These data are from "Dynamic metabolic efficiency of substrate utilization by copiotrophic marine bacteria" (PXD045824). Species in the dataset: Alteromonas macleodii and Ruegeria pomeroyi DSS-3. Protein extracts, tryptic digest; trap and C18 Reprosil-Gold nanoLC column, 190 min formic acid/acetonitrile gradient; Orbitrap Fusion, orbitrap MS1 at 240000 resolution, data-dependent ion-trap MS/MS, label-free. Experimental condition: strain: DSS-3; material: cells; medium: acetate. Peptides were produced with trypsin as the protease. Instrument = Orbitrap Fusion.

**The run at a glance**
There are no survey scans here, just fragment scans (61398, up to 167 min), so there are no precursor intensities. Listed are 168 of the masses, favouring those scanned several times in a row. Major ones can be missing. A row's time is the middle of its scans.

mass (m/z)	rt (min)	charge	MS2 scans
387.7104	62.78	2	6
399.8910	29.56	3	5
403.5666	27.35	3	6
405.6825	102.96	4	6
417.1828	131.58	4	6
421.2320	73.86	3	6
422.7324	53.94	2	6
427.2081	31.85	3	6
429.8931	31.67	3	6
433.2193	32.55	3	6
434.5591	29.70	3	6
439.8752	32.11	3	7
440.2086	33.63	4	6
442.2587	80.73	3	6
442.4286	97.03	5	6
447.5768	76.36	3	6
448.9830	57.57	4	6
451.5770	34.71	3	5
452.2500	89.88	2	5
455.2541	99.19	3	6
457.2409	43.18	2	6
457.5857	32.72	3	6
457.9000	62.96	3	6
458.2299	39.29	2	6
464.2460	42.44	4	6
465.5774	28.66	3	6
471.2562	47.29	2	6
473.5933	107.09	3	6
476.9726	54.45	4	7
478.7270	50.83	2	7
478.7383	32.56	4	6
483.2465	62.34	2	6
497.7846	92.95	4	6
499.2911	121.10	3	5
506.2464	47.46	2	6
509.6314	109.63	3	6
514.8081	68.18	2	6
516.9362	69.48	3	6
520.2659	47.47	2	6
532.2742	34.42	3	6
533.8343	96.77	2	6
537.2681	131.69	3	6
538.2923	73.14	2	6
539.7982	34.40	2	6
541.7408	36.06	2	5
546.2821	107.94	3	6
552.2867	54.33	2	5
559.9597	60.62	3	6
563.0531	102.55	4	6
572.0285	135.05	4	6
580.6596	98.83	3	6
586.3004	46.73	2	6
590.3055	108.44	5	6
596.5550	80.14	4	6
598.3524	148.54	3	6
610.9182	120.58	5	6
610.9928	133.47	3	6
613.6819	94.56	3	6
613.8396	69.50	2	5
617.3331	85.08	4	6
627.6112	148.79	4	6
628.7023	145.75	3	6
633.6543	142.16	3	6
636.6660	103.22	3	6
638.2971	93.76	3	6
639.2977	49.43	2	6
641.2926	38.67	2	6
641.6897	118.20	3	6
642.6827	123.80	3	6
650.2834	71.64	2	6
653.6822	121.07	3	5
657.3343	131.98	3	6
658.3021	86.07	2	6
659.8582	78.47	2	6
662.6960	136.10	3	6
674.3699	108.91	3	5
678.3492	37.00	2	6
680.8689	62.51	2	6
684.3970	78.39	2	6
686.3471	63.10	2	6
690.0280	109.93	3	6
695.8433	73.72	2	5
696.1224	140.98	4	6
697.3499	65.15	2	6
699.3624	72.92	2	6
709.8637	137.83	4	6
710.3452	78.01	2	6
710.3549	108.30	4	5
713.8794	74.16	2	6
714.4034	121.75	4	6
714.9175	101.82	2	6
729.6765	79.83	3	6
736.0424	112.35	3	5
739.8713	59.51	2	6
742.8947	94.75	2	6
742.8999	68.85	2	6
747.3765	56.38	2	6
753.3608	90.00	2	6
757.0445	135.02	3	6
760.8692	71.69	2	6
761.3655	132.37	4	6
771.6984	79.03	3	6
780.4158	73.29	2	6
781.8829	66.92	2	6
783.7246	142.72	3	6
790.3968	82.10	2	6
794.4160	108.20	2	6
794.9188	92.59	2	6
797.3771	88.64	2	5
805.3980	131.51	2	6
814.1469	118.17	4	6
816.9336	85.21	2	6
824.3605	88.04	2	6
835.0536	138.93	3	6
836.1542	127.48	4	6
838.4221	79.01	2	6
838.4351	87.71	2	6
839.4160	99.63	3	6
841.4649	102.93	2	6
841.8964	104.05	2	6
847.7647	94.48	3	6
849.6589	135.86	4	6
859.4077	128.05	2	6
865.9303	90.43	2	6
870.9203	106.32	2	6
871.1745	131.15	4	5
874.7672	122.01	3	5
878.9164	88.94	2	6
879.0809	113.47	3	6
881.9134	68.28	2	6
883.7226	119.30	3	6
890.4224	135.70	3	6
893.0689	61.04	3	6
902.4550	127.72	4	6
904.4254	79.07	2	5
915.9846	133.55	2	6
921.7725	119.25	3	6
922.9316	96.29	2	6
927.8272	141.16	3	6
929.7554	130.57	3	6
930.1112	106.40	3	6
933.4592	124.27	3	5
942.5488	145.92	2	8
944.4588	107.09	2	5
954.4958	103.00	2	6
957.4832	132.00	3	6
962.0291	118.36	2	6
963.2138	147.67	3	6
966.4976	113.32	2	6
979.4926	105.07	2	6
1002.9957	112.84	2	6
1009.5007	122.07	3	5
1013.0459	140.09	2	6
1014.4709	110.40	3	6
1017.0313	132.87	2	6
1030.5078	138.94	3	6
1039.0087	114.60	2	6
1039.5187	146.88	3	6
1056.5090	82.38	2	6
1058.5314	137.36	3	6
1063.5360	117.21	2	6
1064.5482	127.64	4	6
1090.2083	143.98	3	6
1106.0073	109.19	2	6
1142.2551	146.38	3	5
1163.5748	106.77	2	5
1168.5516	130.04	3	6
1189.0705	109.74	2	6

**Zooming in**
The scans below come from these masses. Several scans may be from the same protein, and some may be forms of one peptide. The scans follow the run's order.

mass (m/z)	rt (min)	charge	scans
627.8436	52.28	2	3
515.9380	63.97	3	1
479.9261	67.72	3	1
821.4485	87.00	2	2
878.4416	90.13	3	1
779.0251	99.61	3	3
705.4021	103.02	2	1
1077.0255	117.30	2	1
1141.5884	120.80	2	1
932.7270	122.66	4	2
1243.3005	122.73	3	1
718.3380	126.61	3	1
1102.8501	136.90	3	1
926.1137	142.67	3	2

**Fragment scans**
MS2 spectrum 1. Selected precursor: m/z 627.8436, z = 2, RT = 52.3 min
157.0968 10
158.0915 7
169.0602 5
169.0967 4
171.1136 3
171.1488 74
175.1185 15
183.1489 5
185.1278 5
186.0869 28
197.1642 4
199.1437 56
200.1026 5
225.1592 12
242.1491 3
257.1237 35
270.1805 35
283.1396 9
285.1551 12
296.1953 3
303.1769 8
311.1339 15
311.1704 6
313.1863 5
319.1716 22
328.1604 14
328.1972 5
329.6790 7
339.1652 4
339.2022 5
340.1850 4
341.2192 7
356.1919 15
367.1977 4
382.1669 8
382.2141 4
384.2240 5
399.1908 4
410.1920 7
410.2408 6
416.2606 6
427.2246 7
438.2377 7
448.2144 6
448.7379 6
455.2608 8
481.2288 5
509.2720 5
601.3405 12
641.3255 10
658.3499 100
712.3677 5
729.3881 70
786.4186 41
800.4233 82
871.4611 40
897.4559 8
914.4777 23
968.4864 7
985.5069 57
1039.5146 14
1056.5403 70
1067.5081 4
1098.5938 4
Assignments:
  175.1185 y1
  319.1716 y3
  448.2144 y4
  658.3499 y6
  329.6790 y6^2
  729.3881 y7
  800.4233 y8
  871.4611 y9
  985.5069 y10
  1056.5403 y11
  199.1437 b2
  270.1805 b3
  384.2240 b4
  455.2608 b5
  158.0915 y1-NH3
  641.3255 y6-NH3
  712.3677 y7-NH3
  356.1919 y7-H2O^2
  427.2246 y9-H2O^2
  968.4864 y10-NH3
  1039.5146 y11-NH3
  367.1977 b4-NH3
  438.2377 b5-NH3
  509.2720 b6-NH3
  171.1488 a2
  169.0967 int AP
  171.1136 int VA
  186.0869 int AN
  257.1237 int ANA
  285.1551 int VAN
  311.1704 int AAAP
  328.1604 int ANAA
  340.1850 int PIE
Putative peptide: VVANAAAPIEGSR
Estimated probability: 0.99
Not ruled out: none
Further peaks fit a co-eluting peptide: GVLAQGQGQIQR, 2+, precursor 627.85. Ions: b2 157.0968, y2 303.1769, b4 341.2192, y3 416.2606, y5 601.3405, y7 786.4186, y8 914.4777, y10 1098.5938

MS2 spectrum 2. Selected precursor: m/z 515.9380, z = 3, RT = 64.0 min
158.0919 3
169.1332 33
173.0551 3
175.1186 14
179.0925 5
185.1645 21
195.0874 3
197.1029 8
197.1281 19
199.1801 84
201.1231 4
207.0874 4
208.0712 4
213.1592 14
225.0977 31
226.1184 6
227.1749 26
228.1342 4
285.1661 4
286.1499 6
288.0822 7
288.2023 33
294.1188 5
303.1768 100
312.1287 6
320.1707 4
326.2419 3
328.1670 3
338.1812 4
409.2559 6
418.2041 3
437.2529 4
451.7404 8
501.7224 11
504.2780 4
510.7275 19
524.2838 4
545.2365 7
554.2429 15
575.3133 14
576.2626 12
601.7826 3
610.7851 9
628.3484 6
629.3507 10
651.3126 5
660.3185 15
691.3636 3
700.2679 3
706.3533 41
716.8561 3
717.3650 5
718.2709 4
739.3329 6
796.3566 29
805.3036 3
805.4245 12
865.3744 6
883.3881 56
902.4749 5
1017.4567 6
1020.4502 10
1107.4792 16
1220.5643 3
Assignments:
  175.1186 y1
  303.1768 y2
  418.2041 y3
  739.3329 y6
  796.3566 y7
  883.3881 y8
  1020.4502 y9
  510.7275 y9^2
  1107.4792 y10
  554.2429 y10^2
  1220.5643 y11
  610.7851 y11^2
  660.3185 y12^2
  716.8561 y13^2
  227.1749 b2
  326.2419 b3
  158.0919 y1-NH3
  285.1661 y2-H2O
  286.1499 y2-NH3
  865.3744 y8-H2O
  501.7224 y9-H2O^2
  545.2365 y10-H2O^2
  601.7826 y11-H2O^2
  651.3126 y12-H2O^2
  199.1801 a2
  185.1645 int IV-CO
  197.1029 int SH-CO
  201.1231 int LS
  207.0874 int SH-H2O
  213.1592 int IV
  225.0977 int SH
  294.1188 int SHS-H2O
  312.1287 int SHS
  320.1707 int LSH-H2O
  338.1812 int LSH
  437.2529 int VLSH
Putative peptide: IIVLSHSGYGTDQR
Estimated probability: 0.99
Not ruled out: none
Further peaks fit a co-eluting peptide: GAPVMATDLR, 2+, precursor 515.77. Ions: b3 226.1184, y2 288.2023, y4 504.2780, y5 575.3133, y6 706.3533, y7 805.4245, y8 902.4749

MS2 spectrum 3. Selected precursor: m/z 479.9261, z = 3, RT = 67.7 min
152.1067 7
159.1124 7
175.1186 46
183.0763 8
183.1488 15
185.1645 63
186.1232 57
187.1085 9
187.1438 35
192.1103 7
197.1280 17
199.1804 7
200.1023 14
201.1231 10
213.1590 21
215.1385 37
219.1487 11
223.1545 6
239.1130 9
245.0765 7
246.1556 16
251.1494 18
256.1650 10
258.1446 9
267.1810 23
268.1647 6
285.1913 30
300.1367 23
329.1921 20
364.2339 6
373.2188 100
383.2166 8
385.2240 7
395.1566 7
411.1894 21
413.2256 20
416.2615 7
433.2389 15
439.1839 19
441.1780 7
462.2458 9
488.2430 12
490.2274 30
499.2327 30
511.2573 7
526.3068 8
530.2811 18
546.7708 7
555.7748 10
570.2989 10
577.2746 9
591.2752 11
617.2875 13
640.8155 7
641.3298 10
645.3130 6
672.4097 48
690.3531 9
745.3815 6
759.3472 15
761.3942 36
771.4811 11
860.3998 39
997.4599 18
Assignments:
  175.1186 y1
  246.1556 y2
  383.2166 y3
  192.1103 y3^2
  530.2811 y4
  645.3130 y5
  759.3472 y6
  860.3998 y7
  997.4599 y8
  499.2327 y8^2
  555.7748 y9^2
  215.1385 b2
  490.2274 y8-H2O^2
  546.7708 y9-H2O^2
  197.1280 b2-H2O
  187.1438 a2
  364.2339 int ILH
Putative peptide: LTILHTNDFHAR
Estimated probability: 0.99
Not ruled out: none

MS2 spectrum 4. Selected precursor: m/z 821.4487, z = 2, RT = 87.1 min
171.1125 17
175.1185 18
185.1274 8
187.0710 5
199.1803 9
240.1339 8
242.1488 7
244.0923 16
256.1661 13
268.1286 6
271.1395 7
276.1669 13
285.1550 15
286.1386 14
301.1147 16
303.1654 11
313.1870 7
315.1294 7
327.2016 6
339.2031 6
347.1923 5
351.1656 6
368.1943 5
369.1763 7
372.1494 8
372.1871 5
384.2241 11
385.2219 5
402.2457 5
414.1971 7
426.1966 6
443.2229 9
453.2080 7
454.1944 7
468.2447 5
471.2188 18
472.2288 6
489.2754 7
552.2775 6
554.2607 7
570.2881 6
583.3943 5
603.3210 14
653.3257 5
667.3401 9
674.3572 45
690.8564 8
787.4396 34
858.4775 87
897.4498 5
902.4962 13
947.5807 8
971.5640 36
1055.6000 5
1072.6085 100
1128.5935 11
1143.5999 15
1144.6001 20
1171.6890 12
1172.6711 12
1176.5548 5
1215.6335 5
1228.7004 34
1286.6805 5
Assignments:
  175.1185 y1
  402.2457 y4
  489.2754 y5
  603.3210 y6
  674.3572 y7
  787.4396 y8
  858.4775 y9
  971.5640 y10
  1072.6085 y11
  1228.7004 y13
  171.1125 b2
  286.1386 b3
  414.1971 b4
  471.2188 b5
  570.2881 b6
  385.2219 y4-NH3
  268.1286 b3-H2O
  453.2080 b5-H2O
  454.1944 b5-NH3
  552.2775 b6-H2O
  653.3257 b7-H2O
  443.2229 a5
  185.1274 int IA
  187.0710 int AD
  244.0923 int DQ
  256.1661 int AIA
  285.1550 int QGV
  301.1147 int DQG
  315.1294 int ADQ
  372.1494 int ADQG
Putative peptide: VADQGVTIAIANSGGLR
Estimated probability: 0.99
Not ruled out: none
Further peaks fit a co-eluting peptide: AAQLAQLHQVPVLVR, 2+, precursor 821.99. Ions: b3 271.1395, b4 384.2241, y5 583.3943, y8 947.5807

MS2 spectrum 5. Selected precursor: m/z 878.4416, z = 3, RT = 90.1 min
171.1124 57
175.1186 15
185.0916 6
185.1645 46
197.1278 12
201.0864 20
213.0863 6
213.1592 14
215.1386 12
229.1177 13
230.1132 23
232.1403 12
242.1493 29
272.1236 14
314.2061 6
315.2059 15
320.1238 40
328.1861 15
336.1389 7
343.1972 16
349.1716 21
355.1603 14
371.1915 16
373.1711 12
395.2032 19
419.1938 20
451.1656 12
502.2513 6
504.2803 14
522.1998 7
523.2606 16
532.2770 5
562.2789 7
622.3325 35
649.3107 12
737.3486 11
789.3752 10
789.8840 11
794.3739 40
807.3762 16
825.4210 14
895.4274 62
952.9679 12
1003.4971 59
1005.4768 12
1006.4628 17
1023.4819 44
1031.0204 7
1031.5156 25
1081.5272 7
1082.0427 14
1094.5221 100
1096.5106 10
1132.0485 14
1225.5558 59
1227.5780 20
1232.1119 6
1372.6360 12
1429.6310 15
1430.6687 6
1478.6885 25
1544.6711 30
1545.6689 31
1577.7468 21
Assignments:
  349.1716 y3
  562.2789 y5
  649.3107 y6
  1227.5780 y11
  1478.6885 y14
  1577.7468 y15
  789.3752 y15^2
  952.9679 y18^2
  1031.0204 y20^2
  1081.5272 y21^2
  1132.0485 y22^2
  1232.1119 y24^2
  171.1124 b2
  242.1493 b3
  371.1915 b4
  343.1972 a4
  272.1236 int AAE
  373.1711 int AAET
  789.8840 y15^2 iso1
Putative peptide: VAAETTGVDVIVGGHSNTYLSNVSDK
Estimated probability: 0.90
Not ruled out: none
Further peaks fit a co-eluting peptide: VIDGFMAQTGDVQYGR, 2+, precursor 878.92. Ions: y1 175.1186, b2 213.1592, y2 232.1403, b3 328.1861, y3 395.2032, y4 523.2606, b5 532.2770, y5 622.3325, y7 794.3739, y8 895.4274, y9 1023.4819, y10 1094.5221, y11 1225.5558, y12 1372.6360, y14 1544.6711

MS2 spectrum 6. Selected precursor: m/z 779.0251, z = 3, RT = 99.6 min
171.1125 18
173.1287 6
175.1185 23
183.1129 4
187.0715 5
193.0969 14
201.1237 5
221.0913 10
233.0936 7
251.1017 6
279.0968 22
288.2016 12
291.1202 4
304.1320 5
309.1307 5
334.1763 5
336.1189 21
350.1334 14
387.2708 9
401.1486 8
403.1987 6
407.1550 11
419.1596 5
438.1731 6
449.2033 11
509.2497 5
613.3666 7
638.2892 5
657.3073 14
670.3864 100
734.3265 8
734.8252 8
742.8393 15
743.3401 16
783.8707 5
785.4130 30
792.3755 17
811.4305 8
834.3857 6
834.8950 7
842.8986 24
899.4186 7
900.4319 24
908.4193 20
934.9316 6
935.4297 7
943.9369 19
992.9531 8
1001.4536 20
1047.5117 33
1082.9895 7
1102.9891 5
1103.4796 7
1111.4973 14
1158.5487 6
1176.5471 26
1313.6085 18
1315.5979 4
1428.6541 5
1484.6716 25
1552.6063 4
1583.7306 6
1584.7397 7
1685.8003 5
Assignments:
  175.1185 y1
  288.2016 y2
  387.2708 y3
  613.3666 y5
  670.3864 y6
  785.4130 y7
  900.4319 y8
  1047.5117 y9
  1176.5471 y10
  1313.6085 y11
  657.3073 y11^2
  1484.6716 y13
  742.8393 y13^2
  1583.7306 y14
  792.3755 y14^2
  842.8986 y15^2
  943.9369 y17^2
  1001.4536 y18^2
  1082.9895 y19^2
  1111.4973 y20^2
  171.1125 b2
  334.1763 b3
  449.2033 b4
  908.4193 b9
  1158.5487 y10-H2O
  783.8707 y14-NH3^2
  834.3857 y15-NH3^2
  899.4186 y16-H2O^2
  934.9316 y17-H2O^2
  935.4297 y17-NH3^2
  1102.9891 y20-NH3^2
  173.1287 int TV-CO
  183.1129 int TV-H2O
  187.0715 int DA
  193.0969 int GY-CO
  201.1237 int TV
  221.0913 int GY
  233.0936 int MT
  251.1017 int YD-CO
  279.0968 int YD
  304.1320 int AMT
  309.1307 int GNH
  336.1189 int GYD
  350.1334 int YDA
  403.1987 int AMTV
  407.1550 int GYDA
  419.1596 int DAMT
  438.1731 int GNHE
  743.3401 y13^2 iso1
  834.8950 y15-NH3^2 iso1
  1584.7397 y14 iso1
Putative peptide: LGYDAMTVGNHEFDDGPEVLR
Estimated probability: 0.99
Not ruled out: none

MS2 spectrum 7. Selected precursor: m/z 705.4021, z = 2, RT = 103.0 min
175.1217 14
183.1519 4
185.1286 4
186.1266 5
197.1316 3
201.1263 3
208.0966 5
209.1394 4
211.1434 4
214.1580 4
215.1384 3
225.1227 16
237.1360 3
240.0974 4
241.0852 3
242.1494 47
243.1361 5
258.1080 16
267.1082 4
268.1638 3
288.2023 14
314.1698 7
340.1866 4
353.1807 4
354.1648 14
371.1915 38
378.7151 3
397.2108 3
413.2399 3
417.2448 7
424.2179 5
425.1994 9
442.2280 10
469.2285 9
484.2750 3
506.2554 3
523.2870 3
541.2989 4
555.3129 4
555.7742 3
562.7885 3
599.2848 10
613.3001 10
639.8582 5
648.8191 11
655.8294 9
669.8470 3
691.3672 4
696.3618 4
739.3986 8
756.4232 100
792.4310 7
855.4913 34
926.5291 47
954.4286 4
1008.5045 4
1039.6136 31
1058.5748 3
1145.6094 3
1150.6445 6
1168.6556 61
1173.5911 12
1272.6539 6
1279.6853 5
Assignments:
  288.2023 y2
  417.2448 y3
  756.4232 y6
  378.7151 y6^2
  855.4913 y7
  926.5291 y8
  1039.6136 y9
  1168.6556 y10
  242.1494 b2
  371.1915 b3
  484.2750 b4
  555.3129 b5
  739.3986 y6-NH3
  1150.6445 y10-H2O
  1279.6853 y11-NH3
  639.8582 y11-H2O^2
  225.1227 b2-NH3
  353.1807 b3-H2O
  354.1648 b3-NH3
  185.1286 int LA
  211.1434 int PL
  240.0974 int QE-H2O
  258.1080 int QE
  268.1638 int AVP
  314.1698 int ELA
  340.1866 int PLE
  413.2399 int ELAV
  442.2280 int QELA
  469.2285 int PLEE
Putative peptide: IQELAVPLEEIR
Estimated probability: 0.99
Not ruled out: none

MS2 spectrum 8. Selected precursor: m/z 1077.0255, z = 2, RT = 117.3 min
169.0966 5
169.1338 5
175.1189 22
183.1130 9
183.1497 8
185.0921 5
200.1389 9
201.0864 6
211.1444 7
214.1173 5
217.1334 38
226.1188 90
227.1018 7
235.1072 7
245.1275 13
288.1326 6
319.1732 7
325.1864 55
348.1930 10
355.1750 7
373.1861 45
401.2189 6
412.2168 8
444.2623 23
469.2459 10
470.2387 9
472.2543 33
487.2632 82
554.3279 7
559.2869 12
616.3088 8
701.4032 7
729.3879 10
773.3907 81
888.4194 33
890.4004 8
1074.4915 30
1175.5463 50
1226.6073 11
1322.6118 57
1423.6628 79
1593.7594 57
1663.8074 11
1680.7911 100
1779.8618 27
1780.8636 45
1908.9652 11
Assignments:
  175.1189 y1
  319.1732 y3
  487.2632 y5
  773.3907 y8
  888.4194 y9
  1074.4915 y10
  1175.5463 y11
  1322.6118 y12
  1423.6628 y13
  1593.7594 y15
  1680.7911 y16
  1779.8618 y17
  245.1275 b2
  373.1861 b3
  472.2543 b4
  559.2869 b5
  616.3088 b6
  729.3879 b7
  469.2459 y5-H2O
  470.2387 y5-NH3
  355.1750 b3-H2O
  217.1334 a2
  444.2623 a4
  169.0966 int PA
  226.1188 int PQ
  288.1326 int TW
  325.1864 int PQV
  412.2168 int PQVS
  1780.8636 y17 iso1
Putative peptide: FPQVSGLTFTWDSAQPAGSR as its M+1 isotope
Estimated probability: 0.99
Not ruled out: none

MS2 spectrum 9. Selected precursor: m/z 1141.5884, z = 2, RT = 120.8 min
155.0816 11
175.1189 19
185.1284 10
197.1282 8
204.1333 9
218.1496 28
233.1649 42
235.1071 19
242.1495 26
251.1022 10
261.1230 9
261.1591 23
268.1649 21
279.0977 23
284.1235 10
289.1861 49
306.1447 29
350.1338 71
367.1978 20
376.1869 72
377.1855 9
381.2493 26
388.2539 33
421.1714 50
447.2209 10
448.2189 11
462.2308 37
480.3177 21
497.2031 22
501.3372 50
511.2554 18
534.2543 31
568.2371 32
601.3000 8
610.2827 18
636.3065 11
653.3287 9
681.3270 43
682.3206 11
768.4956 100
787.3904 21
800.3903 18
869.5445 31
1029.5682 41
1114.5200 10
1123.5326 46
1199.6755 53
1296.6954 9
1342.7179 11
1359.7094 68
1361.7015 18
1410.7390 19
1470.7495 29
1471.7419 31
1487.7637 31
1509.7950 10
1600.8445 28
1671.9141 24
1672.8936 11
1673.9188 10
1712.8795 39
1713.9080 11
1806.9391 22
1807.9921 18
Assignments:
  218.1496 y2
  289.1861 y3
  388.2539 y4
  501.3372 y5
  768.4956 y8
  869.5445 y9
  1029.5682 y10
  1199.6755 y12
  1359.7094 y13
  1487.7637 y14
  1600.8445 y15
  261.1591 b2
  376.1869 b3
  610.2827 b5
  681.3270 b6
  1470.7495 y14-NH3
  233.1649 a2
  653.3287 a6
  155.0816 int PG
  185.1284 int AL
  235.1071 int YA
  242.1495 int LQ
  251.1022 int DY-CO
  268.1649 int PGI
  279.0977 int DY
  306.1447 int YAA
  350.1338 int DYA
  381.2493 int PGIL
  421.1714 int DYAA
  480.3177 int PGILV
  1471.7419 y14-NH3 iso1
Putative peptide: FIDYAALQC[+57.0215]GIC[+57.0215]TPGILVAAK as its M+1 isotope
Estimated probability: 0.90
Not ruled out: none

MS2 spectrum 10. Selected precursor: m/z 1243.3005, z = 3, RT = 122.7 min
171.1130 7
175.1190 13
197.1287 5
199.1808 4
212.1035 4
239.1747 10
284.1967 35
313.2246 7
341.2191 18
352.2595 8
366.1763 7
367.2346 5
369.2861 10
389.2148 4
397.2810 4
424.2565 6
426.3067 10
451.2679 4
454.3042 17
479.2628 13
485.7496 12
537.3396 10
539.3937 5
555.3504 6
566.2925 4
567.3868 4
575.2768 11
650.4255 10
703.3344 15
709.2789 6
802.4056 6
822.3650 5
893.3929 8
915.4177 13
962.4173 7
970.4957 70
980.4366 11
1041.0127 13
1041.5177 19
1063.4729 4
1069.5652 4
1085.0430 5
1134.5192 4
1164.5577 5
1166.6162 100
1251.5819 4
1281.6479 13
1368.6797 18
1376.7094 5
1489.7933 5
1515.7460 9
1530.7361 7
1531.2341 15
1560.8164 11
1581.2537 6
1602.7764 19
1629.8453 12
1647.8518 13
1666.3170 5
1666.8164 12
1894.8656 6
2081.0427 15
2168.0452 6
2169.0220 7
Assignments:
  175.1190 y1
  389.2148 y3
  575.2768 y5
  703.3344 y6
  802.4056 y7
  970.4957 y9
  485.7496 y9^2
  1069.5652 y10
  1166.6162 y11
  1281.6479 y12
  1368.6797 y13
  1515.7460 y14
  1602.7764 y15
  2081.0427 y20
  1041.0127 y20^2
  2168.0452 y21
  1530.7361 y29^2
  1581.2537 y30^2
  1666.3170 y32^2
  171.1130 b2
  284.1967 b3
  397.2810 b4
  454.3042 b5
  567.3868 b6
  1376.7094 b13
  1489.7933 b14
  1560.8164 b15
  1647.8518 b16
  650.4255 b7-H2O
  1629.8453 b16-H2O
  369.2861 a4
  426.3067 a5
  539.3937 a6
  197.1287 int PV
  212.1035 int PN
  341.2191 int GLIG
  366.1763 int PGPN
  367.2346 int VPAV
  479.2628 int PGPNI
  566.2925 int PGPNIS
  709.2789 int PEDTHE
  1041.5177 y20^2 iso1
  1531.2341 y29^2 iso1
  1666.8164 y32^2 iso1
Putative peptide: IGLIGLTPEDTHELASPGPNISFSDPVPAVQGEVDR
Estimated probability: 0.99
Not ruled out: none

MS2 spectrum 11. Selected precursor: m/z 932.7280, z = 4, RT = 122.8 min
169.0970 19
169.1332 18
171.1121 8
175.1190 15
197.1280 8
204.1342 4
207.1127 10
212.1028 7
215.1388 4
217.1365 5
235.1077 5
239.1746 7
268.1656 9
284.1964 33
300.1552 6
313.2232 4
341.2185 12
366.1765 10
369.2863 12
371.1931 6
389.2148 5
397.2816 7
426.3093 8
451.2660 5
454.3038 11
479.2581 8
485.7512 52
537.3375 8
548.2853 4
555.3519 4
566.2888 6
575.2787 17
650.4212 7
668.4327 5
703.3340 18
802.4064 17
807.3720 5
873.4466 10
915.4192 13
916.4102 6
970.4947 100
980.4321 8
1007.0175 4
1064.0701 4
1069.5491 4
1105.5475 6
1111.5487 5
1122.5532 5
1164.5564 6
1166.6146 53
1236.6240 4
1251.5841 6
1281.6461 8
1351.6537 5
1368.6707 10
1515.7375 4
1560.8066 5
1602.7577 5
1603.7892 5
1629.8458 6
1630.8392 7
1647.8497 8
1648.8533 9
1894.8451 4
Same neutral mass as scan 10, at another charge and at about the same time. Recurring here: scan 10's y9, y9^2, y10, y11, y12, y13, y14 and y15.
Assignments:
  175.1190 y1
  389.2148 y3
  575.2787 y5
  703.3340 y6
  802.4064 y7
  873.4466 y8
  970.4947 y9
  485.7512 y9^2
  1069.5491 y10
  1166.6146 y11
  1281.6461 y12
  1368.6707 y13
  1515.7375 y14
  1602.7577 y15
  171.1121 b2
  284.1964 b3
  397.2816 b4
  454.3038 b5
  668.4327 b7
  1560.8066 b15
  1647.8497 b16
  1007.0175 b20^2
  1351.6537 y13-NH3
  1111.5487 y22-NH3^2
  650.4212 b7-H2O
  1629.8458 b16-H2O
  369.2863 a4
  426.3093 a5
  169.0970 int PA
  169.1332 int PV-CO
  197.1280 int PV
  207.1127 int SF-CO
  212.1028 int PN
  215.1388 int LT
  235.1077 int SF
  268.1656 int VPA
  341.2185 int GLIG
  366.1765 int PGPN
  479.2581 int PGPNI
  566.2888 int PGPNIS
  1630.8392 b16-H2O iso1
  1648.8533 b16 iso1
Putative peptide: IGLIGLTPEDTHELASPGPNISFSDPVPAVQGEVDR
Estimated probability: 0.98
Not ruled out: none

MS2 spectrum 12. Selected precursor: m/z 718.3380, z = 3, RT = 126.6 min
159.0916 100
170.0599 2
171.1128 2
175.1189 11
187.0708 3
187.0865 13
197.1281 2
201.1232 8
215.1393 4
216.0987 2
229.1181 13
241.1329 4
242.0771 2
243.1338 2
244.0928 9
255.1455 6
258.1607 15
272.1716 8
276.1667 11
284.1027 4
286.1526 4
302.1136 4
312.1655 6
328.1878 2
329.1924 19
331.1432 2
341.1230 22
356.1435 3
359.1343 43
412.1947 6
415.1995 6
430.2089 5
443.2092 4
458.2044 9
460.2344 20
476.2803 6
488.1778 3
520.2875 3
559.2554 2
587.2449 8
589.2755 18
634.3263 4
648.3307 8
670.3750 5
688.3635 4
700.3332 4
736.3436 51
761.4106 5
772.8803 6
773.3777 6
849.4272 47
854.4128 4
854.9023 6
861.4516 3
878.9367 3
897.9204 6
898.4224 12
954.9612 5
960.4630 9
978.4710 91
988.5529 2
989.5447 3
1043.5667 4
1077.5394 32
Assignments: none
Putative peptide: none found

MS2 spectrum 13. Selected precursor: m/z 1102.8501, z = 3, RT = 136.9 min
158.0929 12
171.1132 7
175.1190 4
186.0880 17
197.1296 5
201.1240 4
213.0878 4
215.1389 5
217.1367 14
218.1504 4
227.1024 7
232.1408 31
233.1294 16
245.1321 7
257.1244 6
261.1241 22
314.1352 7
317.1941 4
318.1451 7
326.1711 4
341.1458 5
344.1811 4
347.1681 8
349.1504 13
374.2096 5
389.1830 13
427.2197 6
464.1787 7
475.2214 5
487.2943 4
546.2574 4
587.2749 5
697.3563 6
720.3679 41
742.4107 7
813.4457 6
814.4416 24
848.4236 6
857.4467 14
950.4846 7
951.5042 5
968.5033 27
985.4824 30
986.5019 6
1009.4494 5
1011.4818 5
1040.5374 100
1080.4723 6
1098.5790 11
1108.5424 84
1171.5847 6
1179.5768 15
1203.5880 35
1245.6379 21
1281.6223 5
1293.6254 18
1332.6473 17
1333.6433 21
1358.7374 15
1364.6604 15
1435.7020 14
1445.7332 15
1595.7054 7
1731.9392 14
Assignments:
  175.1190 y1
  232.1408 y2
  347.1681 y3
  720.3679 y6
  848.4236 y7
  1011.4818 y8
  1108.5424 y9
  1179.5768 y10
  1293.6254 y11
  1364.6604 y12
  1435.7020 y13
  186.0880 b2
  349.1504 b3
  464.1787 b4
  1080.4723 b10
  546.2574 y9-NH3^2
  158.0929 a2
  257.1244 int AAN
  318.1451 int YGP
  326.1711 int PDL
  374.2096 int PYL
  389.1830 int PYQ
Putative peptide: NAYDYGPDLADVTAEYLAANAPYQPYLDGR
Estimated probability: 0.99
Not ruled out: none

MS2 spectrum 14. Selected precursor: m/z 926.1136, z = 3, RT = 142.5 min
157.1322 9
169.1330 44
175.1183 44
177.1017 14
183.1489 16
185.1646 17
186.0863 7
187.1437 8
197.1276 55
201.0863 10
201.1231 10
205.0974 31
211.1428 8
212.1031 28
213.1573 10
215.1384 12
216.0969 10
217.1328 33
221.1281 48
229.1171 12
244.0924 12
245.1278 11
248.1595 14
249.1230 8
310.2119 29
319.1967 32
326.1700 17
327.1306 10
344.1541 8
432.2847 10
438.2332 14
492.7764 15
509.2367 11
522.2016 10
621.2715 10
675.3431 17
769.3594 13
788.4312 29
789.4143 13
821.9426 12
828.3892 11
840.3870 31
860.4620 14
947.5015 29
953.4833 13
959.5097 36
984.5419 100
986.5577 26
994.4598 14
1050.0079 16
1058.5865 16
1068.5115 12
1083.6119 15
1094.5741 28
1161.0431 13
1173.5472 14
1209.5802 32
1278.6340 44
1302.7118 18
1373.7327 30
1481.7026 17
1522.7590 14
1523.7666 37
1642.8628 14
Assignments:
  248.1595 y2
  319.1967 y3
  432.2847 y4
  860.4620 y8
  947.5015 y9
  1094.5741 y10
  1209.5802 y11
  1481.7026 y14
  205.0974 b2
  522.2016 b5
  621.2715 b6
  177.1017 a2
Putative peptide: GFMDAVSFPVLMSNADFSGEELLATK
Estimated probability: 0.90
Not ruled out: none

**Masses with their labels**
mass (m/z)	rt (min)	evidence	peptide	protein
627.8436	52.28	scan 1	VVANAAAPIEGSR	Ser/Thr protein phosphatase/nucleotidase, putative (Q5LPE4)
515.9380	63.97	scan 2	IIVLSHSGYGTDQR	Ser/Thr protein phosphatase/nucleotidase, putative (Q5LPE4)
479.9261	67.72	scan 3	LTILHTNDFHAR	Ser/Thr protein phosphatase/nucleotidase, putative (Q5LPE4)
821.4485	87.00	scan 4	VADQGVTIAIANSGGLR	Ser/Thr protein phosphatase/nucleotidase, putative (Q5LPE4)
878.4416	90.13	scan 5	VAAETTGVDVIVGGHSNTYLSNVSDK	Ser/Thr protein phosphatase/nucleotidase, putative (Q5LPE4)
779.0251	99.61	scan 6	LGYDAMTVGNHEFDDGPEVLR	Ser/Thr protein phosphatase/nucleotidase, putative (Q5LPE4)
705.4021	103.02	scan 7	IQELAVPLEEIR	Ser/Thr protein phosphatase/nucleotidase, putative (Q5LPE4)
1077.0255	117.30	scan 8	FPQVSGLTFTWDSAQPAGSR as its M+1 isotope	Ser/Thr protein phosphatase/nucleotidase, putative (Q5LPE4)
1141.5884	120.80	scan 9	FIDYAALQC[+57.0215]GIC[+57.0215]TPGILVAAK as its M+1 isotope	Xanthine dehydrogenase family protein, small subunit (Q5LKG8)
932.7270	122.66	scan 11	IGLIGLTPEDTHELASPGPNISFSDPVPAVQGEVDR	Ser/Thr protein phosphatase/nucleotidase, putative (Q5LPE4)
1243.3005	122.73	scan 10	IGLIGLTPEDTHELASPGPNISFSDPVPAVQGEVDR	Ser/Thr protein phosphatase/nucleotidase, putative (Q5LPE4)
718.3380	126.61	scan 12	unknown	-
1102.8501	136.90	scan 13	NAYDYGPDLADVTAEYLAANAPYQPYLDGR	Ser/Thr protein phosphatase/nucleotidase, putative (Q5LPE4)
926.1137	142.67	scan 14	GFMDAVSFPVLMSNADFSGEELLATK	Ser/Thr protein phosphatase/nucleotidase, putative (Q5LPE4)

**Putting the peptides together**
- Scans 1, 2, 3, 4, 5, 6, 7, 8, 10, 11, 13 and 14: 11 peptides of Ser/Thr protein phosphatase/nucleotidase, putative (SPO2904, Q5LPE4). These scans cover residues 25-36, 108-154, 168-203, 212-251, 312-323, 326-338, 360-376, 427-446 and 491-520 of its 524 residues.